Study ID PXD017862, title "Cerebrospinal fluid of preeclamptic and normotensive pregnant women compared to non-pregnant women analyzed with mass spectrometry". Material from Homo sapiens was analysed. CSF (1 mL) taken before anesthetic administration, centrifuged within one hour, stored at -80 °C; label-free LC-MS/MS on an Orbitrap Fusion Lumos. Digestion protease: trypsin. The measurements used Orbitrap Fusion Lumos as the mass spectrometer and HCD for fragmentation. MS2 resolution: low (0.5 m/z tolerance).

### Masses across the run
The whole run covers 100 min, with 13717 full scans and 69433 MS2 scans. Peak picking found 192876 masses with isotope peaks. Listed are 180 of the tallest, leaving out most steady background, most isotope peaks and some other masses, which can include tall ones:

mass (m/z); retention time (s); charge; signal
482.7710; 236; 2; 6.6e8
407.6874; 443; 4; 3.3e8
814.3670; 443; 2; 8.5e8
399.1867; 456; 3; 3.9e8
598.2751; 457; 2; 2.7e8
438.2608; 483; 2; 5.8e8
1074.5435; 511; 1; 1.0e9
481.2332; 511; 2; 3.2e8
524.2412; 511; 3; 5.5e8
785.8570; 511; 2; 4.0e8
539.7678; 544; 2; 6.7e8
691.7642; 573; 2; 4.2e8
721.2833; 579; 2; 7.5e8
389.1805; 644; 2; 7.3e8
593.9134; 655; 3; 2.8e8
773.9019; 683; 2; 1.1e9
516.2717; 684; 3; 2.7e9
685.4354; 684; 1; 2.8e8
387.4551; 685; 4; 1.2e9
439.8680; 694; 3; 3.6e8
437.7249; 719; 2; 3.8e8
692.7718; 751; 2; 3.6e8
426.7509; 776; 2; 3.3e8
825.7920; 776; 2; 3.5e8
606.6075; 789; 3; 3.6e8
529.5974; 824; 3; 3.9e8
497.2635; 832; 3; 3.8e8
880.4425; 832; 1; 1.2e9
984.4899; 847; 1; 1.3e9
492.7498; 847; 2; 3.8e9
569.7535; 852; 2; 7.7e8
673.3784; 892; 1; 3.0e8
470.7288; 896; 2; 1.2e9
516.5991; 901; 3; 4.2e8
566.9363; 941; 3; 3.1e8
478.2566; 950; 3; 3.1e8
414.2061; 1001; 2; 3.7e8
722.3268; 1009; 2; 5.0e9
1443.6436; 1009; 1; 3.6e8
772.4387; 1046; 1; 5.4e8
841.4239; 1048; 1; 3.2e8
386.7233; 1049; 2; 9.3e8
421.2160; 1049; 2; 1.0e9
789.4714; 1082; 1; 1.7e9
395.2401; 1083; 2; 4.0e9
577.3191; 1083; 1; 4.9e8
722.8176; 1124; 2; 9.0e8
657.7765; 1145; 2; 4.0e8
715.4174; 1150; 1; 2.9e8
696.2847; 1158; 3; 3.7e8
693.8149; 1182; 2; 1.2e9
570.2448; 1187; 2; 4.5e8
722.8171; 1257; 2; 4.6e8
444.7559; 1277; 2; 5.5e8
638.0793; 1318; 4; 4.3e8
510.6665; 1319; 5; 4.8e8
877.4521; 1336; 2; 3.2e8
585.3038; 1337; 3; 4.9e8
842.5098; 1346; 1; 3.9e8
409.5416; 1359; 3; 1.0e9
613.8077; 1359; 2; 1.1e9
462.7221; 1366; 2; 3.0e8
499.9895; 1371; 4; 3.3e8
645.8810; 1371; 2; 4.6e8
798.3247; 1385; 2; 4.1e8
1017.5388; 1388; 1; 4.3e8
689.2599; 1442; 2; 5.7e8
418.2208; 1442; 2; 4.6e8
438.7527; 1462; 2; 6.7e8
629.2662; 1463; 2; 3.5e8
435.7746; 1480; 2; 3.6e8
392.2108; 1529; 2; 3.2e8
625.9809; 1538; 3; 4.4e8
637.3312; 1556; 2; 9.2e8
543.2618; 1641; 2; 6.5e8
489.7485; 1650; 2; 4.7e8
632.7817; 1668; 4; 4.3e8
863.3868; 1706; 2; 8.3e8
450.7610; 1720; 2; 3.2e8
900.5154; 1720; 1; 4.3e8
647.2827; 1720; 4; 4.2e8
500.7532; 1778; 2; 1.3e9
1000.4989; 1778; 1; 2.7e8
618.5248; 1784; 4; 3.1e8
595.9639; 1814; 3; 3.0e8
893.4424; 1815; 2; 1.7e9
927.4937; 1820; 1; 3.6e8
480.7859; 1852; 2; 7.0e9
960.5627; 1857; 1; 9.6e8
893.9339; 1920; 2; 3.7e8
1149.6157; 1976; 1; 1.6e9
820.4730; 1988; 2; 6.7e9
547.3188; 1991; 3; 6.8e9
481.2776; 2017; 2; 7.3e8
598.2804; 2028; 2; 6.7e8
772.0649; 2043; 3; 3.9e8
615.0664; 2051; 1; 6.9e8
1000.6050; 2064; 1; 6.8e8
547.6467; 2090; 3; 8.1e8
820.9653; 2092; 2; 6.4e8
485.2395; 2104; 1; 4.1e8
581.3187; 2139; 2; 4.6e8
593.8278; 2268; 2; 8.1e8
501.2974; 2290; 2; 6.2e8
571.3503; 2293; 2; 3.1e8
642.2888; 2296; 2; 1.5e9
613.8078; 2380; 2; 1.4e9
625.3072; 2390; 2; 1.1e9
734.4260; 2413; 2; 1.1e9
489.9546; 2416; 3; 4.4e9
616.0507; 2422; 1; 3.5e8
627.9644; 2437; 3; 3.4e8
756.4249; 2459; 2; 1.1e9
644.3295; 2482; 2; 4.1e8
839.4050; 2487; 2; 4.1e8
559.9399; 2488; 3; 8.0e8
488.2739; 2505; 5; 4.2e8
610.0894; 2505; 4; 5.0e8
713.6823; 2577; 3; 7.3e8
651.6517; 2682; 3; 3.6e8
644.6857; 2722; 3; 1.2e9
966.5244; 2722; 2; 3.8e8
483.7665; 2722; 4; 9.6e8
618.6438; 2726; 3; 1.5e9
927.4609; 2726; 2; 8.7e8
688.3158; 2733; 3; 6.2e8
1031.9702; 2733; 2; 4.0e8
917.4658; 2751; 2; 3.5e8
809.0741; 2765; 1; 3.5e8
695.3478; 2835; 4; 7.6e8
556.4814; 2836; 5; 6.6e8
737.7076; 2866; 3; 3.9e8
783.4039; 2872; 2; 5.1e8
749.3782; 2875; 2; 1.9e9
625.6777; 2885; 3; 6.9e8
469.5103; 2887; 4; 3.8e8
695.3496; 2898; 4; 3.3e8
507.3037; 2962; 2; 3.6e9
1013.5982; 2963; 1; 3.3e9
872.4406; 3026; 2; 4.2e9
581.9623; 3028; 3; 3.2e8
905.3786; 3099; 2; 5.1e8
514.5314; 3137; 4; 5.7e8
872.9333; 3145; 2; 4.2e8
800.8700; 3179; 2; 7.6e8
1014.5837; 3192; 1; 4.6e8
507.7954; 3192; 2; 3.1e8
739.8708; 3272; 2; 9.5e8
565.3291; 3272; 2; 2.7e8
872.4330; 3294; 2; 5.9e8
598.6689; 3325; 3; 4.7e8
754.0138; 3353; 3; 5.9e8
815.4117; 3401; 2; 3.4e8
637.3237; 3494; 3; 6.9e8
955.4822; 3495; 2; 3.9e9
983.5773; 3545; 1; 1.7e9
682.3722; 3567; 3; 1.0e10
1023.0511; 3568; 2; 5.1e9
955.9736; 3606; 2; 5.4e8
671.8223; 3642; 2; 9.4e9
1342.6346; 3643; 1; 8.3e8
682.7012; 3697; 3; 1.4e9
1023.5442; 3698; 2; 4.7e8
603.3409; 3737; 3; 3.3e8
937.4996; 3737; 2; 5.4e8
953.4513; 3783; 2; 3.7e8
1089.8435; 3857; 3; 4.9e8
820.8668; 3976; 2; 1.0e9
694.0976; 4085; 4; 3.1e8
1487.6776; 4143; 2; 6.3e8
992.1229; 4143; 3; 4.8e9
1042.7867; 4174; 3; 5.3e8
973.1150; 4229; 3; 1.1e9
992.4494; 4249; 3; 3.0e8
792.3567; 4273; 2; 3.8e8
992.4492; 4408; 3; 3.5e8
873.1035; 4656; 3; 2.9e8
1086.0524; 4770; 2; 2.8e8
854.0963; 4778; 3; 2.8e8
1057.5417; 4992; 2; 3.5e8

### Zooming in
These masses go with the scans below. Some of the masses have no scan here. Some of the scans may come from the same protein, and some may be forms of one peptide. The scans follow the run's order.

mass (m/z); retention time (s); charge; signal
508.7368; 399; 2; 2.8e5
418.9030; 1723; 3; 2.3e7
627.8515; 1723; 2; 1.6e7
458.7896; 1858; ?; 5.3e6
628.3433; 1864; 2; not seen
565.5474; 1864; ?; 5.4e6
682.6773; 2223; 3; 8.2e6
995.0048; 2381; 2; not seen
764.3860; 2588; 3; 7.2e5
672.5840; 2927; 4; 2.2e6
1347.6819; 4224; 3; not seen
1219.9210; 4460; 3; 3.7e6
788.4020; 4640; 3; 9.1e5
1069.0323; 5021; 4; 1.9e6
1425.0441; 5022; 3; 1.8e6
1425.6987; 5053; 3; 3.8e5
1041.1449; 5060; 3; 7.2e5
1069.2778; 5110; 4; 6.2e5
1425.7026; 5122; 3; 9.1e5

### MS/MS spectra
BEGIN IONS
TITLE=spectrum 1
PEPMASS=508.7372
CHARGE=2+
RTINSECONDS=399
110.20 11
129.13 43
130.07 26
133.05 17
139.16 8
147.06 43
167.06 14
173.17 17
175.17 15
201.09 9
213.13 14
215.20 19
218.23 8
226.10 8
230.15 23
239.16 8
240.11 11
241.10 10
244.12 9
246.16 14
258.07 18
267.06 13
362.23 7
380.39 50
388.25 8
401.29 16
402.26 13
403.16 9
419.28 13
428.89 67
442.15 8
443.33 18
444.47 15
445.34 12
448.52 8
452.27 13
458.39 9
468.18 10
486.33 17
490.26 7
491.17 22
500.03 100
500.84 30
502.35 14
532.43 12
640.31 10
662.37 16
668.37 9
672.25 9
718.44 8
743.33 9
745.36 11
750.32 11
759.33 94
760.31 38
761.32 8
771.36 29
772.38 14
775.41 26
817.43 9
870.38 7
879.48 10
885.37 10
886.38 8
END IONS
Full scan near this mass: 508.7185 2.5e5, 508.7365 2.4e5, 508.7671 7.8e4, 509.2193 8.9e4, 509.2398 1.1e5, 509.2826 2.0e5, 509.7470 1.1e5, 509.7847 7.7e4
Interpreted peaks:
y1+ 147.06
y6+ 668.37
y8+ 885.37
y8++ 443.33
b4+ 486.33
b6+ 672.25
b8+ 870.38
y1-H2O+ 129.13
b4-H2O+ 468.18
a2+ 218.23
b2+ or y2+ 246.16
y7+ or b7+ 771.36
precursor-H2O++ 500.03
immonium H 110.20
y8+ 13C 886.38
Candidate peptides: {"MNCHEGVVK": "99%"}
From: Ribonuclease 4 (RNASE4, P34096)

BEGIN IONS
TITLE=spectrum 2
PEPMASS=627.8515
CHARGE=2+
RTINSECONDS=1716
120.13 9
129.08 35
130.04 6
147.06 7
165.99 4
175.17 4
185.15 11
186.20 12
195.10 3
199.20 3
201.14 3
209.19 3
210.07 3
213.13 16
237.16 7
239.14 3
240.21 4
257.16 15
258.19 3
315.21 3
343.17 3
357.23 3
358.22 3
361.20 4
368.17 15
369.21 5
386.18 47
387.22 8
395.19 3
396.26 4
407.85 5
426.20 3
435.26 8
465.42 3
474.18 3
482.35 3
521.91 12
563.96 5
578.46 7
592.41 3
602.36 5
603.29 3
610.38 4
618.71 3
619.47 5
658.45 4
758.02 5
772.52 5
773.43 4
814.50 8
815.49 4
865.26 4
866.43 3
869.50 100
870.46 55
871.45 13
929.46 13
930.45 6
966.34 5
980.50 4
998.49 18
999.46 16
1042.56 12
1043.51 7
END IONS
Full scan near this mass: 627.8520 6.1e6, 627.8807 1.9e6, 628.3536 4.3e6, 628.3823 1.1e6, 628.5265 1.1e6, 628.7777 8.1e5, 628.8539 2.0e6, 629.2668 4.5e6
Interpreted peaks:
y1+ 175.17
y2+ 361.20
y3+ 474.18
y4+ 602.36
y6+ 772.52
y7+ 869.50
y7++ 435.26
y8+ 998.49
y9++ 563.96
y10++ 592.41
b2+ 129.08
b3+ 257.16
b4+ 386.18
y2-H2O+ 343.17
y8-H2O+ 980.50
b3-H2O+ 239.14
b3-NH3+ 240.21
b4-H2O+ 368.17
b4+ 13C 387.22
y7+ 13C 870.46
Candidate peptides: {"AGKEPGLQIWR": "99%"}
From: Gelsolin (GSN, P06396)

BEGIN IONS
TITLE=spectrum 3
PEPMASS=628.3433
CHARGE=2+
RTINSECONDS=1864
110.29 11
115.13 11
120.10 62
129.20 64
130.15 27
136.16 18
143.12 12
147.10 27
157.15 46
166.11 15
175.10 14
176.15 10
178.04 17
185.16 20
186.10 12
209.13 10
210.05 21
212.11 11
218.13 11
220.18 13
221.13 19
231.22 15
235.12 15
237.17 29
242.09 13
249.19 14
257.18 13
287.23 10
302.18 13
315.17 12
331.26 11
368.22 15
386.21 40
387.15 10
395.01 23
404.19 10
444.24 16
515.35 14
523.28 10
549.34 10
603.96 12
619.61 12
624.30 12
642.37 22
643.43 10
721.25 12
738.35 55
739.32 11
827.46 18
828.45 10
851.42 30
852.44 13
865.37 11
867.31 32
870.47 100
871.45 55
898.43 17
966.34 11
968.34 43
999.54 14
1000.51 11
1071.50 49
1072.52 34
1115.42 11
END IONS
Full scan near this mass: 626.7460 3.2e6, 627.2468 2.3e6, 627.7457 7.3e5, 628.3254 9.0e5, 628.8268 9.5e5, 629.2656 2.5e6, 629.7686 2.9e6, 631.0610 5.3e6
Against scan 2, this peptide measures about 0.98 Da heavier. Shared peaks include that scan's b2+, b3+, b4+ and y1+.
Interpreted peaks:
y1+ 175.10
y7+ 870.47
y8+ 999.54
b2+ 129.20
b3+ 257.18
b4+ 386.21
y1-H2O+ 157.15
b4-H2O+ 368.22
b6-NH3+ 523.28
precursor-H2O++ 619.61
b4+ 13C 387.15
y7+ 13C 871.45
y8+ 13C 1000.51
Candidate peptides: {"AGKEPGLQ(+0.98)IWR": "90%"}
From: Gelsolin (GSN, P06396)

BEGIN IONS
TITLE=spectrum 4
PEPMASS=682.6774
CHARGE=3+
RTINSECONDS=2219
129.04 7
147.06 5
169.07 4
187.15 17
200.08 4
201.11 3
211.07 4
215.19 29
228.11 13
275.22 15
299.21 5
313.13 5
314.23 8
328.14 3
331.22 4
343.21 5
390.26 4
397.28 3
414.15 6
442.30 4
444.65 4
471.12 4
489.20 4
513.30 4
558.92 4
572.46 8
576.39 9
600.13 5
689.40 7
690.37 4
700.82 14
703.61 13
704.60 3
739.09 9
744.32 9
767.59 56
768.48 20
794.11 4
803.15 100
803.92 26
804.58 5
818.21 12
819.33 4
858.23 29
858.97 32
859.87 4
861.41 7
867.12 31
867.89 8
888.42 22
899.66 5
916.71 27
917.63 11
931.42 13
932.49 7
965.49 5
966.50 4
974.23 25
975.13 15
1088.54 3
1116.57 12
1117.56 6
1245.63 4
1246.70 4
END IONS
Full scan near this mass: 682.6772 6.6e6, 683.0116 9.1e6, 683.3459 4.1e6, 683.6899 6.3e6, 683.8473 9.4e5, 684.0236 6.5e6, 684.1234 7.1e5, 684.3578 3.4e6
Interpreted peaks:
y1+ 147.06
y3+ 275.22
y4+ 390.26
y5+ 489.20
y6+ 576.39
y7+ 689.40
y9+ 931.42
y11+ 1116.57
y12+ 1245.63
y13++ 703.61
y14++ 739.09
y15++ 767.59
y16++ 803.15
y17++ 867.12
y18++ 916.71
y19++ 974.23
b2+ 215.19
b3+ 314.23
b4+ 442.30
b5+ 513.30
a2+ 187.15
y7+ 13C 690.37
y9+ 13C 932.49
y11+ 13C 1117.56
Candidate peptides: {"VDVQAGAC(+57.02)EGKLELSVDGAK": "99%"}
From: Complement C4-A (C4A, P0C0L4) (or a close relative)

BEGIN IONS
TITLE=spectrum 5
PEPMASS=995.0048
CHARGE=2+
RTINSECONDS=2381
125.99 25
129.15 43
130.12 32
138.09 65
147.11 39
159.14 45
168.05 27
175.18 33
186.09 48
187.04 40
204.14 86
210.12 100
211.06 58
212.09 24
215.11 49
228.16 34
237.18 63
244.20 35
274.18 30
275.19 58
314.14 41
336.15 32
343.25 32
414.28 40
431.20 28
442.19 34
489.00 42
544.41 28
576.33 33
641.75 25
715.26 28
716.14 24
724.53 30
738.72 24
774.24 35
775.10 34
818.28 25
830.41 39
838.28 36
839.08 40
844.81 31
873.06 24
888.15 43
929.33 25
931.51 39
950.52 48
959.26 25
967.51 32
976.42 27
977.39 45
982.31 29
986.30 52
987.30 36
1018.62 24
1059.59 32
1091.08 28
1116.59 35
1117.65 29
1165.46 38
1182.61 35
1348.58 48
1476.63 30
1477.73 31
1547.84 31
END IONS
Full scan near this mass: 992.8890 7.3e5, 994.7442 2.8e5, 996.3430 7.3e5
Compared with scan 4, the neutral mass is about 57.02 Da lighter. The peaks in common include scan 4's b2+, b3+, b4+, y1+, y3+, y6+, y9+ and y11+. Shifted by that mass, divided by the ion's charge: that scan's y15++ to 738.72, y18++ to 888.15.
Interpreted peaks:
y1+ 147.11
y3+ 275.19
y6+ 576.33
y8+ 818.28
y9+ 931.51
y10+ 1059.59
y11+ 1116.59
y13+ 1348.58
y15+ 1476.63
y15++ 738.72
y16+ 1547.84
y18++ 888.15
b2+ 215.11
b3+ 314.14
b4+ 442.19
a4+ 414.28
precursor-H2O++ 986.30
y11+ 13C 1117.65
y15+ 13C 1477.73
Candidate peptides: {"VDVQAGACEGKLELSVDGAK": "99%"}
From: Complement C4-A (C4A, P0C0L4) (or a close relative)

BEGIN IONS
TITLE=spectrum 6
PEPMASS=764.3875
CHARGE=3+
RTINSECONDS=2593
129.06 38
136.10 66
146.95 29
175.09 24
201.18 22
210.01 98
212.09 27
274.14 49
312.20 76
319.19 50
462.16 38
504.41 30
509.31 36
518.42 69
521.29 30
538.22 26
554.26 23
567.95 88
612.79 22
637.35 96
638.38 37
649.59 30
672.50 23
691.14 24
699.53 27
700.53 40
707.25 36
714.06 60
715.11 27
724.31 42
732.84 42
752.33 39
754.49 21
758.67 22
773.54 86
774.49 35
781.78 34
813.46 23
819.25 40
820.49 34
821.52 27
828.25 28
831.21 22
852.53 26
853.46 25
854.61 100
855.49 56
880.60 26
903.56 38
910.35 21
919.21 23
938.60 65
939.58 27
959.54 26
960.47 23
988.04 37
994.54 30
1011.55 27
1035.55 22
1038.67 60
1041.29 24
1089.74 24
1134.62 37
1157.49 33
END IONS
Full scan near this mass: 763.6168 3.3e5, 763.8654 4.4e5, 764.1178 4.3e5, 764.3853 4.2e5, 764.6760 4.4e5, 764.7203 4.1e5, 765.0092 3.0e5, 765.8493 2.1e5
Interpreted peaks:
y1+ 175.09
y2+ 312.20
y5+ 637.35
y5++ 319.19
y6+ 752.33
y8+ 994.54
y9+ 1157.49
b9+ 1035.55
b9++ 518.42
b10+ 1134.62
b10++ 567.95
b11++ 649.59
b12++ 714.06
b14++ 828.25
precursor-H2O+++ 758.67
immonium Y 136.10
y5+ 13C 638.38
Candidate peptides: {"EGAIHREELVYELN(+0.98)PLDHR": "98%"}
From: Complement C4-A (C4A, P0C0L4) (or a close relative)

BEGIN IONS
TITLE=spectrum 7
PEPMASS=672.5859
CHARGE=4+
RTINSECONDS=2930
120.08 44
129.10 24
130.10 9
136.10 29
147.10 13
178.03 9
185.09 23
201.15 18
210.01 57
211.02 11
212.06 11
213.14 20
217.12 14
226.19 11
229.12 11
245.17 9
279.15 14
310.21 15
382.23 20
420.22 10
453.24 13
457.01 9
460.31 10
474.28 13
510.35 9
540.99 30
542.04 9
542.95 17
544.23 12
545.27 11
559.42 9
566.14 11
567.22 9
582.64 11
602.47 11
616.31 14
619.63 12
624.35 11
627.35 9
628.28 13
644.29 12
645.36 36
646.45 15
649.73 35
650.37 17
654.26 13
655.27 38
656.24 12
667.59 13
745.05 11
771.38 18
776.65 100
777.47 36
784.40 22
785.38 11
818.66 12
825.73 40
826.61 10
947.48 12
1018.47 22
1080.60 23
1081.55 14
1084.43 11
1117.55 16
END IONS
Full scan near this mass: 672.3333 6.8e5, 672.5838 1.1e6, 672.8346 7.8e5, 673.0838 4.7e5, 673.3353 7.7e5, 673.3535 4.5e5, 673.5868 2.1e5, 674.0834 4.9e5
Interpreted peaks:
y1+ 147.10
y8+ 947.48
y8++ 474.28
y9+ 1084.43
y9++ 542.95
y13++ 784.40
b2+ 245.17
b4+ 460.31
b11+ 1018.47
y1-H2O+ 129.10
y5-H2O+ 616.31
y14-H2O++ 825.73
a2+ 217.12
precursor-H2O++++ 667.59
Candidate peptides: {"DEQSGGGNVSSTLLKQHLSLEPC(+57.02)TK at M+2": "70%"}
From: Isoform 3 of Lysine-specific demethylase 5D (KDM5D, Q9BY66-3) (or a close relative), if the peptide is right

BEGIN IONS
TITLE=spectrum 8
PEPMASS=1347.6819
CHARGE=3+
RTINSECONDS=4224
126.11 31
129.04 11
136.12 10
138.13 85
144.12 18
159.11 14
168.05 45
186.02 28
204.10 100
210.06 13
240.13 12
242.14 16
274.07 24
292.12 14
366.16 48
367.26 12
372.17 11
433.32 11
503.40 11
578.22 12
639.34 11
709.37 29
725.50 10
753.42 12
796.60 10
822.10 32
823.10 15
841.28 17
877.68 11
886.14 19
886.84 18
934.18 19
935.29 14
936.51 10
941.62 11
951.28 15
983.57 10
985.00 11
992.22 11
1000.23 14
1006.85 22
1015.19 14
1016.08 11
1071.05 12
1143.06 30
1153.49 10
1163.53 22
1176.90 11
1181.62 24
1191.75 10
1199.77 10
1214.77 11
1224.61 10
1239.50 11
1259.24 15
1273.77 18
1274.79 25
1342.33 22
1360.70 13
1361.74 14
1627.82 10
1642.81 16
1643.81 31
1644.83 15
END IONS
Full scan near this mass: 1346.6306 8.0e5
Interpreted peaks:
y4+ 433.32
y6+ 709.37
y11+ 1273.77
y12+ 1360.70
y15+ 1642.81
y16++ 886.14
y18++ 1006.85
y20++ 1181.62
b5+ 503.40
b7+ 753.42
b17++ 1015.19
b20++ 1199.77
b4-H2O+ 372.17
y15++ or y7+ 822.10
immonium Y 136.12
immonium W 159.11
Candidate peptides: {"SSQSLLHSNGYNYLDWYLQKPGQSPQLLIYLGSNR at M+1": "40%", "SSQSLLHSNGYNYLDWYLQ(+0.98)KPGQSPQLLIYLGSNR": "20%", "SSQSLLHSNGYNYLDWYLQKPGQ(+0.98)SPQLLIYLGSNR": "15%", "SSQSLLHSN(+0.98)GYNYLDWYLQKPGQSPQLLIYLGSNR": "5%"}
From: Immunoglobulin kappa variable 2D-28 (IGKV2D-28, P01615), if the peptide is right

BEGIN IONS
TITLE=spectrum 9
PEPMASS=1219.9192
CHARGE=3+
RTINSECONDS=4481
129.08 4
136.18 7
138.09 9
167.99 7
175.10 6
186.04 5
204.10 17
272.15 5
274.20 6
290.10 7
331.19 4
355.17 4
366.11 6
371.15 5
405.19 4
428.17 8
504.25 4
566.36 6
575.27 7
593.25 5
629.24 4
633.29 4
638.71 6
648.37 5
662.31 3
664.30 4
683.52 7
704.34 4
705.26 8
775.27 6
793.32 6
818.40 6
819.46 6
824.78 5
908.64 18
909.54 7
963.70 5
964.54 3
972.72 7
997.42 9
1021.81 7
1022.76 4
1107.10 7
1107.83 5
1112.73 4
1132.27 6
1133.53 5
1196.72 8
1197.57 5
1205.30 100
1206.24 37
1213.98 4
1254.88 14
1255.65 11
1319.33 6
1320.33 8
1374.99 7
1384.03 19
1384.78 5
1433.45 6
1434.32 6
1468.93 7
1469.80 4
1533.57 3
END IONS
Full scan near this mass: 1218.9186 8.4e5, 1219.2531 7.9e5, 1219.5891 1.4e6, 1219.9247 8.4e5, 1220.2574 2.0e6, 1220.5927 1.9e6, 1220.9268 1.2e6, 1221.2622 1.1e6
Interpreted peaks:
y1+ 175.10
y2+ 331.19
y7+ 997.42
y8+ 1112.73
y15++ 908.64
y16++ 972.72
y19++ 1107.10
y21++ 1205.30
y22++ 1254.88
y23++ 1319.33
y24++ 1384.03
y25++ 1433.45
y26++ 1468.93
y27++ 1533.57
b2+ 290.10
b5+ 593.25
b7+ 793.32
b2-H2O+ 272.15
b3-H2O+ 371.15
b4-H2O+ 428.17
b5-H2O+ 575.27
b6-H2O+ 704.34
b7-H2O+ 775.27
b10-NH3+ 1133.53
immonium Y 136.18
Candidate peptides: {"EC(+57.02)VGFEAVQ(+0.98)EVPVGLVQPASATLYDYYNPERR": "60%", "EC(+57.02)VGFEAVQEVPVGLVQ(+0.98)PASATLYDYYNPERR": "15%", "EC(+57.02)VGFEAVQEVPVGLVQPASATLYDYYN(+0.98)PERR": "5%"}
Too few site-determining ions to place the modification firmly.
From: Complement C4-A (C4A, P0C0L4) (or a close relative)

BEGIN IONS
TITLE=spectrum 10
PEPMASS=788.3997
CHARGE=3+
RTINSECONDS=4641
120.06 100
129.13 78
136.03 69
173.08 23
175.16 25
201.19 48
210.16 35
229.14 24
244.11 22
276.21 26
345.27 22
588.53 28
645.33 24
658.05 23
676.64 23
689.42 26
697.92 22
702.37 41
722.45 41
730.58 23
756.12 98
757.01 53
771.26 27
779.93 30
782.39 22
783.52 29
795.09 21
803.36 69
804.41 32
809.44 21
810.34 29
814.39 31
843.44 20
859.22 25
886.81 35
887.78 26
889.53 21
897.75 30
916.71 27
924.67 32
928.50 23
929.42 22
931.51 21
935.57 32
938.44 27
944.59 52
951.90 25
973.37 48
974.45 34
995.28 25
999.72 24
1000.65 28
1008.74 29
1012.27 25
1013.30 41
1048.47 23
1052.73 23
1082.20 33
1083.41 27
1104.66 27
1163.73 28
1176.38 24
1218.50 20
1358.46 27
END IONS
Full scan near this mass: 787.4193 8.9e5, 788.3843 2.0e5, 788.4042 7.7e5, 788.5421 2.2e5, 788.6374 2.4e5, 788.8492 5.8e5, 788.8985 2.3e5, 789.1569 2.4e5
Interpreted peaks:
y1+ 175.16
y3+ 345.27
y6+ 702.37
y7+ 803.36
y8+ 916.71
y9+ 973.37
y10+ 1104.66
y11+ 1218.50
y13++ 730.58
y14++ 795.09
y16++ 886.81
y17++ 944.59
y18++ 1008.74
y19++ 1082.20
b2+ 201.19
y18-H2O++ 999.72
a2+ or y3++ 173.08
precursor-H2O+++ 782.39
immonium F 120.06
y7+ 13C 804.41
y9+ 13C 974.45
Candidate peptides: {"AEFQDALEKLNMGITDLQ(+0.98)GLR": "95%"}
From: Complement C4-A (C4A, P0C0L4) (or a close relative)

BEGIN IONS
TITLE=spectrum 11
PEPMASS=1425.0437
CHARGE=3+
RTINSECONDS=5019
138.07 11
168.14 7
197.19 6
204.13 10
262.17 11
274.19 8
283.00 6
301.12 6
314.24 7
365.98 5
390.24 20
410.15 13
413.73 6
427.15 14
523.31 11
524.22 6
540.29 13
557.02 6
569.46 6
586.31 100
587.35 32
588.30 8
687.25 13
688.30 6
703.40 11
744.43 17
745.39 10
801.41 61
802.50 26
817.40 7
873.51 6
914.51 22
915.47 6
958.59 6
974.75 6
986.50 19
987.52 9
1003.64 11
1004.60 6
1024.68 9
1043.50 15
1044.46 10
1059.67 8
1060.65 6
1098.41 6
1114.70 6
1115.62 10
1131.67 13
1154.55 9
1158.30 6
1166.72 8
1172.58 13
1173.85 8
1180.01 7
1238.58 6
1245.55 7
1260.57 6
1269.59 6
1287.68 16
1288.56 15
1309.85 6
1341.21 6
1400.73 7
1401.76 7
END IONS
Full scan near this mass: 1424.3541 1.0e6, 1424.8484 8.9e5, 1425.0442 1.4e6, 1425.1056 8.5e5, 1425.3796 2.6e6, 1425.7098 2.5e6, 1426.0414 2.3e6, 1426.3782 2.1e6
Interpreted peaks:
y2+ 262.17
y3+ 390.24
y5+ 586.31
y6+ 687.25
y7+ 744.43
y8+ 801.41
y9+ 914.51
y11+ 1172.58
y12+ 1287.68
y13+ 1400.73
b3+ 314.24
b4+ 427.15
b5+ 540.29
b6+ 703.40
b7+ 817.40
b8+ 1003.64
b9+ 1131.67
y11-H2O+ 1154.55
y12-H2O+ 1269.59
b2-H2O+ 168.14
b4-NH3+ 410.15
b5-NH3+ 523.31
b8-NH3+ 986.50
y10+ or y20++ 1043.50
y5+ 13C 587.35
y6+ 13C 688.30
y7+ 13C 745.39
y8+ 13C 802.50
y9+ 13C 915.47
b8-NH3+ 13C 987.52
b8+ 13C 1004.60
y12+ 13C 1288.56
y13+ 13C 1401.76
Candidate peptides: {"QGQIIYNWQGAQSTQDEVAASAILTAQLDEELGGTPVQSR": "90%"}
From: Gelsolin (GSN, P06396)

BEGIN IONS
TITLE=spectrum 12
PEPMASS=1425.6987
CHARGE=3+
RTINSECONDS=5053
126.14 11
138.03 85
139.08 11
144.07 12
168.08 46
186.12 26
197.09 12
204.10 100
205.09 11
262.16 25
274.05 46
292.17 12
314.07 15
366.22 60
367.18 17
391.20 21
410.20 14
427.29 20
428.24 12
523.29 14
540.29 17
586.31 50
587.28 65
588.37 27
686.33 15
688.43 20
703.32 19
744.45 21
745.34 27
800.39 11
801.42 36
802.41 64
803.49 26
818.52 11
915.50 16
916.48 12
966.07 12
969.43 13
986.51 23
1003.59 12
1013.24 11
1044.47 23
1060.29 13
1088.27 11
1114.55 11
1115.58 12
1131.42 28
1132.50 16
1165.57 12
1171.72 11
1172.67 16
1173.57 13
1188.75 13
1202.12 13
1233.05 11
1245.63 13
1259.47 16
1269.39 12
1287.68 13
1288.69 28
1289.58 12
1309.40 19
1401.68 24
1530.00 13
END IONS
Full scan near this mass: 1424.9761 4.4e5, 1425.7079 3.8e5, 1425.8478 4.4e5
Interpreted peaks:
y2+ 262.16
y3+ 391.20
y5+ 587.28
y6+ 688.43
y7+ 745.34
y8+ 802.41
y9+ 915.50
y10+ 1044.47
y11+ 1173.57
y12+ 1288.69
y13+ 1401.68
b2+ 186.12
b3+ 314.07
b4+ 427.29
b5+ 540.29
b6+ 703.32
b8+ 1003.59
b9+ 1131.42
b2-H2O+ 168.08
b4-NH3+ 410.20
b6-NH3+ 686.33
b7-NH3+ 800.39
b8-NH3+ 986.51
y22++ or b9-NH3+ 1114.55
y5+ 13C 588.37
y8+ 13C 803.49
y9+ 13C 916.48
b9+ 13C 1132.50
y12+ 13C 1289.58
Candidate peptides: {"QGQIIYNWQGAQSTQDEVAASAILTAQLDEELGGTPVQ(+0.98)SR at M+1": "65%", "QGQIIYNWQ(+0.98)GAQSTQDEVAASAILTAQLDEELGGTPVQ(+0.98)SR": "10%", "QGQIIYNWQGAQSTQ(+0.98)DEVAASAILTAQLDEELGGTPVQ(+0.98)SR": "5%", "QGQIIYNWQGAQ(+0.98)STQDEVAASAILTAQLDEELGGTPVQ(+0.98)SR": "5%"}
From: Gelsolin (GSN, P06396)

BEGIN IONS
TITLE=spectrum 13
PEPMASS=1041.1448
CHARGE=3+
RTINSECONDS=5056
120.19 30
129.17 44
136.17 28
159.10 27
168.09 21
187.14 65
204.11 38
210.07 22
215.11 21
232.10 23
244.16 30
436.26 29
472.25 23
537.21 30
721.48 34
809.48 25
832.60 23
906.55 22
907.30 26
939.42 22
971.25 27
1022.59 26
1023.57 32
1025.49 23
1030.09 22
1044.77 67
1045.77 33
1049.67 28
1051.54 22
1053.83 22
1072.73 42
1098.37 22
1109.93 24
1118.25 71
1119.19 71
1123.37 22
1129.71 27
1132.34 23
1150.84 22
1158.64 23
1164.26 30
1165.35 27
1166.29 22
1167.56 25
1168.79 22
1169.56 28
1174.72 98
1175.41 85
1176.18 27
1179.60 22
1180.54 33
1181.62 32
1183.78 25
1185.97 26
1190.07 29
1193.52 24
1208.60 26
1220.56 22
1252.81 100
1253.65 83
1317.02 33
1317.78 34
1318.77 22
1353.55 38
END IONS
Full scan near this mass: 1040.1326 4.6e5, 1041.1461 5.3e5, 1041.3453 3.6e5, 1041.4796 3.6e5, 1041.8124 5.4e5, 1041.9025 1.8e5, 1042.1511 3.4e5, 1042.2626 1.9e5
Interpreted peaks:
y4+ 436.26
y5+ 537.21
y7+ 721.48
y9+ 1022.59
y10+ 1169.56
y15++ 907.30
y16++ 971.25
y17++ 1044.77
y18++ 1118.25
y19++ 1174.72
y21++ 1252.81
y22++ 1317.02
b2+ 187.14
y1-H2O+ 129.17
b5-NH3+ 472.25
immonium F 120.19
immonium W 159.10
Candidate peptides: {"GECQAEGVLFFQGDREWFWDLATGTMK": "99%"}
From: Hemopexin (HPX, P02790)

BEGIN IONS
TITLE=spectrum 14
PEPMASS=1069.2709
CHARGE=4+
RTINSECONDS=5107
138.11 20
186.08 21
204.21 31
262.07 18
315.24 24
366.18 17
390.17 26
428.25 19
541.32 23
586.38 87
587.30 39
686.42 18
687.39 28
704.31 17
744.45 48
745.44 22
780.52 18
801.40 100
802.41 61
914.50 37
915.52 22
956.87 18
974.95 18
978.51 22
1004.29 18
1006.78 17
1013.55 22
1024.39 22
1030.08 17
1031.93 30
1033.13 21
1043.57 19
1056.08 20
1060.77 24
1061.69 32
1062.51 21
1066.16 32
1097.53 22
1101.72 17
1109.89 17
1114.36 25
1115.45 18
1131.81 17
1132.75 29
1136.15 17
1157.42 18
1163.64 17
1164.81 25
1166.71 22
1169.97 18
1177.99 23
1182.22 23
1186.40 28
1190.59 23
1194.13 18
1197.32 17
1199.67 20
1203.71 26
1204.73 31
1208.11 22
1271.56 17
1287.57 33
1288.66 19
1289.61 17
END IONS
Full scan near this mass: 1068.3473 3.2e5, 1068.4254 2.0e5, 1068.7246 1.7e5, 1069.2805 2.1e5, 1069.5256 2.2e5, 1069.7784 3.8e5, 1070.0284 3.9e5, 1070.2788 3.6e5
Interpreted peaks:
y2+ 262.07
y3+ 390.17
y5+ 586.38
y6+ 687.39
y7+ 744.45
y8+ 801.40
y9+ 914.50
y10+ 1043.57
y12+ 1287.57
y22++ 1114.36
y23++ 1163.64
b3+ 315.24
b4+ 428.25
b5+ 541.32
b6+ 704.31
y5+ 13C 587.30
y7+ 13C 745.44
y8+ 13C 802.41
y9+ 13C 915.52
y12+ 13C 1288.66
Candidate peptides: {"Q(+0.98)GQIIYNWQGAQSTQDEVAASAILTAQLDEELGGTPVQSR": "45%", "QGQ(+0.98)IIYNWQGAQSTQDEVAASAILTAQLDEELGGTPVQSR": "40%"}
Too few site-determining ions to place the modification firmly.
From: Gelsolin (GSN, P06396)

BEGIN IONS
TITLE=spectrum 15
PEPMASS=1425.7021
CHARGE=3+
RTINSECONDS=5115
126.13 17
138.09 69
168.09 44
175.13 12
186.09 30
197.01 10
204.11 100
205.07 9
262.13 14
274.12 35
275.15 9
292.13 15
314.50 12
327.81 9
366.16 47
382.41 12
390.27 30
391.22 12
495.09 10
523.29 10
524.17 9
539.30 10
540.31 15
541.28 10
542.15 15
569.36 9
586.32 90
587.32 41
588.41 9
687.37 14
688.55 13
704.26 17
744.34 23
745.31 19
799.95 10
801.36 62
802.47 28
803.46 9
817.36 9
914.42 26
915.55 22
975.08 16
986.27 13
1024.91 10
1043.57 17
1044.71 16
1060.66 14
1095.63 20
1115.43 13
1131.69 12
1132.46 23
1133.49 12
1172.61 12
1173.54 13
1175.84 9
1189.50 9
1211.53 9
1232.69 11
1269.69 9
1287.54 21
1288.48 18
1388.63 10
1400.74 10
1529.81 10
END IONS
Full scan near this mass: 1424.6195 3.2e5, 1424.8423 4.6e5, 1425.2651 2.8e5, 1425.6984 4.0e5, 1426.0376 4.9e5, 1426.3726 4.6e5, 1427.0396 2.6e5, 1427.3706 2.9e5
Interpreted peaks:
y1+ 175.13
y2+ 262.13
y3+ 390.27
y5+ 586.32
y6+ 687.37
y7+ 744.34
y8+ 801.36
y9+ 914.42
y10+ 1043.57
y11+ 1172.61
y12+ 1287.54
y13+ 1400.74
b2+ 186.09
b5+ 540.31
b7+ 817.36
b9+ 1132.46
b10+ 1189.50
b12+ 1388.63
b17++ 975.08
b20++ 1095.63
b2-H2O+ 168.09
b5-NH3+ 523.29
b9-NH3+ 1115.43
y5+ 13C 587.32
y8+ 13C 802.47
b9+ 13C 1133.49
y12+ 13C 1288.48
Candidate peptides: {"QGQIIYNWQ(+0.98)GAQSTQDEVAASAILTAQLDEELGGTPVQSR at M+1": "75%"}
From: Gelsolin (GSN, P06396), if the peptide is right

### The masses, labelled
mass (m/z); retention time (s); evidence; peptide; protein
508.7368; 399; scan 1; MNCHEGVVK; RNASE4
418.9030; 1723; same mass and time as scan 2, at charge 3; AGKEPGLQIWR; GSN
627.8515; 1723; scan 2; AGKEPGLQIWR; GSN
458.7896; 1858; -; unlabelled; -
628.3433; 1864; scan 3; AGKEPGLQ(+0.98)IWR; GSN
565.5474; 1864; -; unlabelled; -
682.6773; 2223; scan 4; VDVQAGAC(+57.02)EGKLELSVDGAK; C4A (or a close relative)
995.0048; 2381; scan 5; VDVQAGACEGKLELSVDGAK; C4A (or a close relative)
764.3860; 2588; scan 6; EGAIHREELVYELN(+0.98)PLDHR; C4A (or a close relative)
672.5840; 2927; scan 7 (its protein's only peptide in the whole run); DEQSGGGNVSSTLLKQHLSLEPC(+57.02)TK at M+2 (uncertain); KDM5D (or a close relative), if the peptide is right (rests on one peptide)
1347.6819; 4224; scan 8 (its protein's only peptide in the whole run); SSQSLLHSNGYNYLDWYLQKPGQSPQLLIYLGSNR at M+1 (only a guess); IGKV2D-28, if the peptide is right (rests on one peptide)
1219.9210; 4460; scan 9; EC(+57.02)VGFEAVQ(+0.98)EVPVGLVQPASATLYDYYNPERR (site uncertain); C4A (or a close relative)
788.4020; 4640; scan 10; AEFQDALEKLNMGITDLQ(+0.98)GLR; C4A (or a close relative)
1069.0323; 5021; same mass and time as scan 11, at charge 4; QGQIIYNWQGAQSTQDEVAASAILTAQLDEELGGTPVQSR; GSN
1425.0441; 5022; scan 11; QGQIIYNWQGAQSTQDEVAASAILTAQLDEELGGTPVQSR; GSN
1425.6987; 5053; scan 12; QGQIIYNWQGAQSTQDEVAASAILTAQLDEELGGTPVQ(+0.98)SR at M+1 (modification uncertain); GSN
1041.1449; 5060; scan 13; GECQAEGVLFFQGDREWFWDLATGTMK; HPX
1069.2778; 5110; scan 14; Q(+0.98)GQIIYNWQGAQSTQDEVAASAILTAQLDEELGGTPVQSR (site uncertain); GSN
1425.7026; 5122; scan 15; QGQIIYNWQ(+0.98)GAQSTQDEVAASAILTAQLDEELGGTPVQSR at M+1 (uncertain); GSN, if the peptide is right

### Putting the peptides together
- Scans 2, 3, 11, 12 and 14: 2 peptides of Gelsolin (GSN, P06396). These scans cover residues 62-72 and 486-525 of its 782 residues. Scan 15 may belong here too.
- Scans 4, 5, 6, 9 and 10: 4 peptides of Complement C4-A (C4A, P0C0L4). These scans cover residues 317-337, 560-579, 936-954 and 1534-1565 of its 1744 residues. Each could also come from a close relative.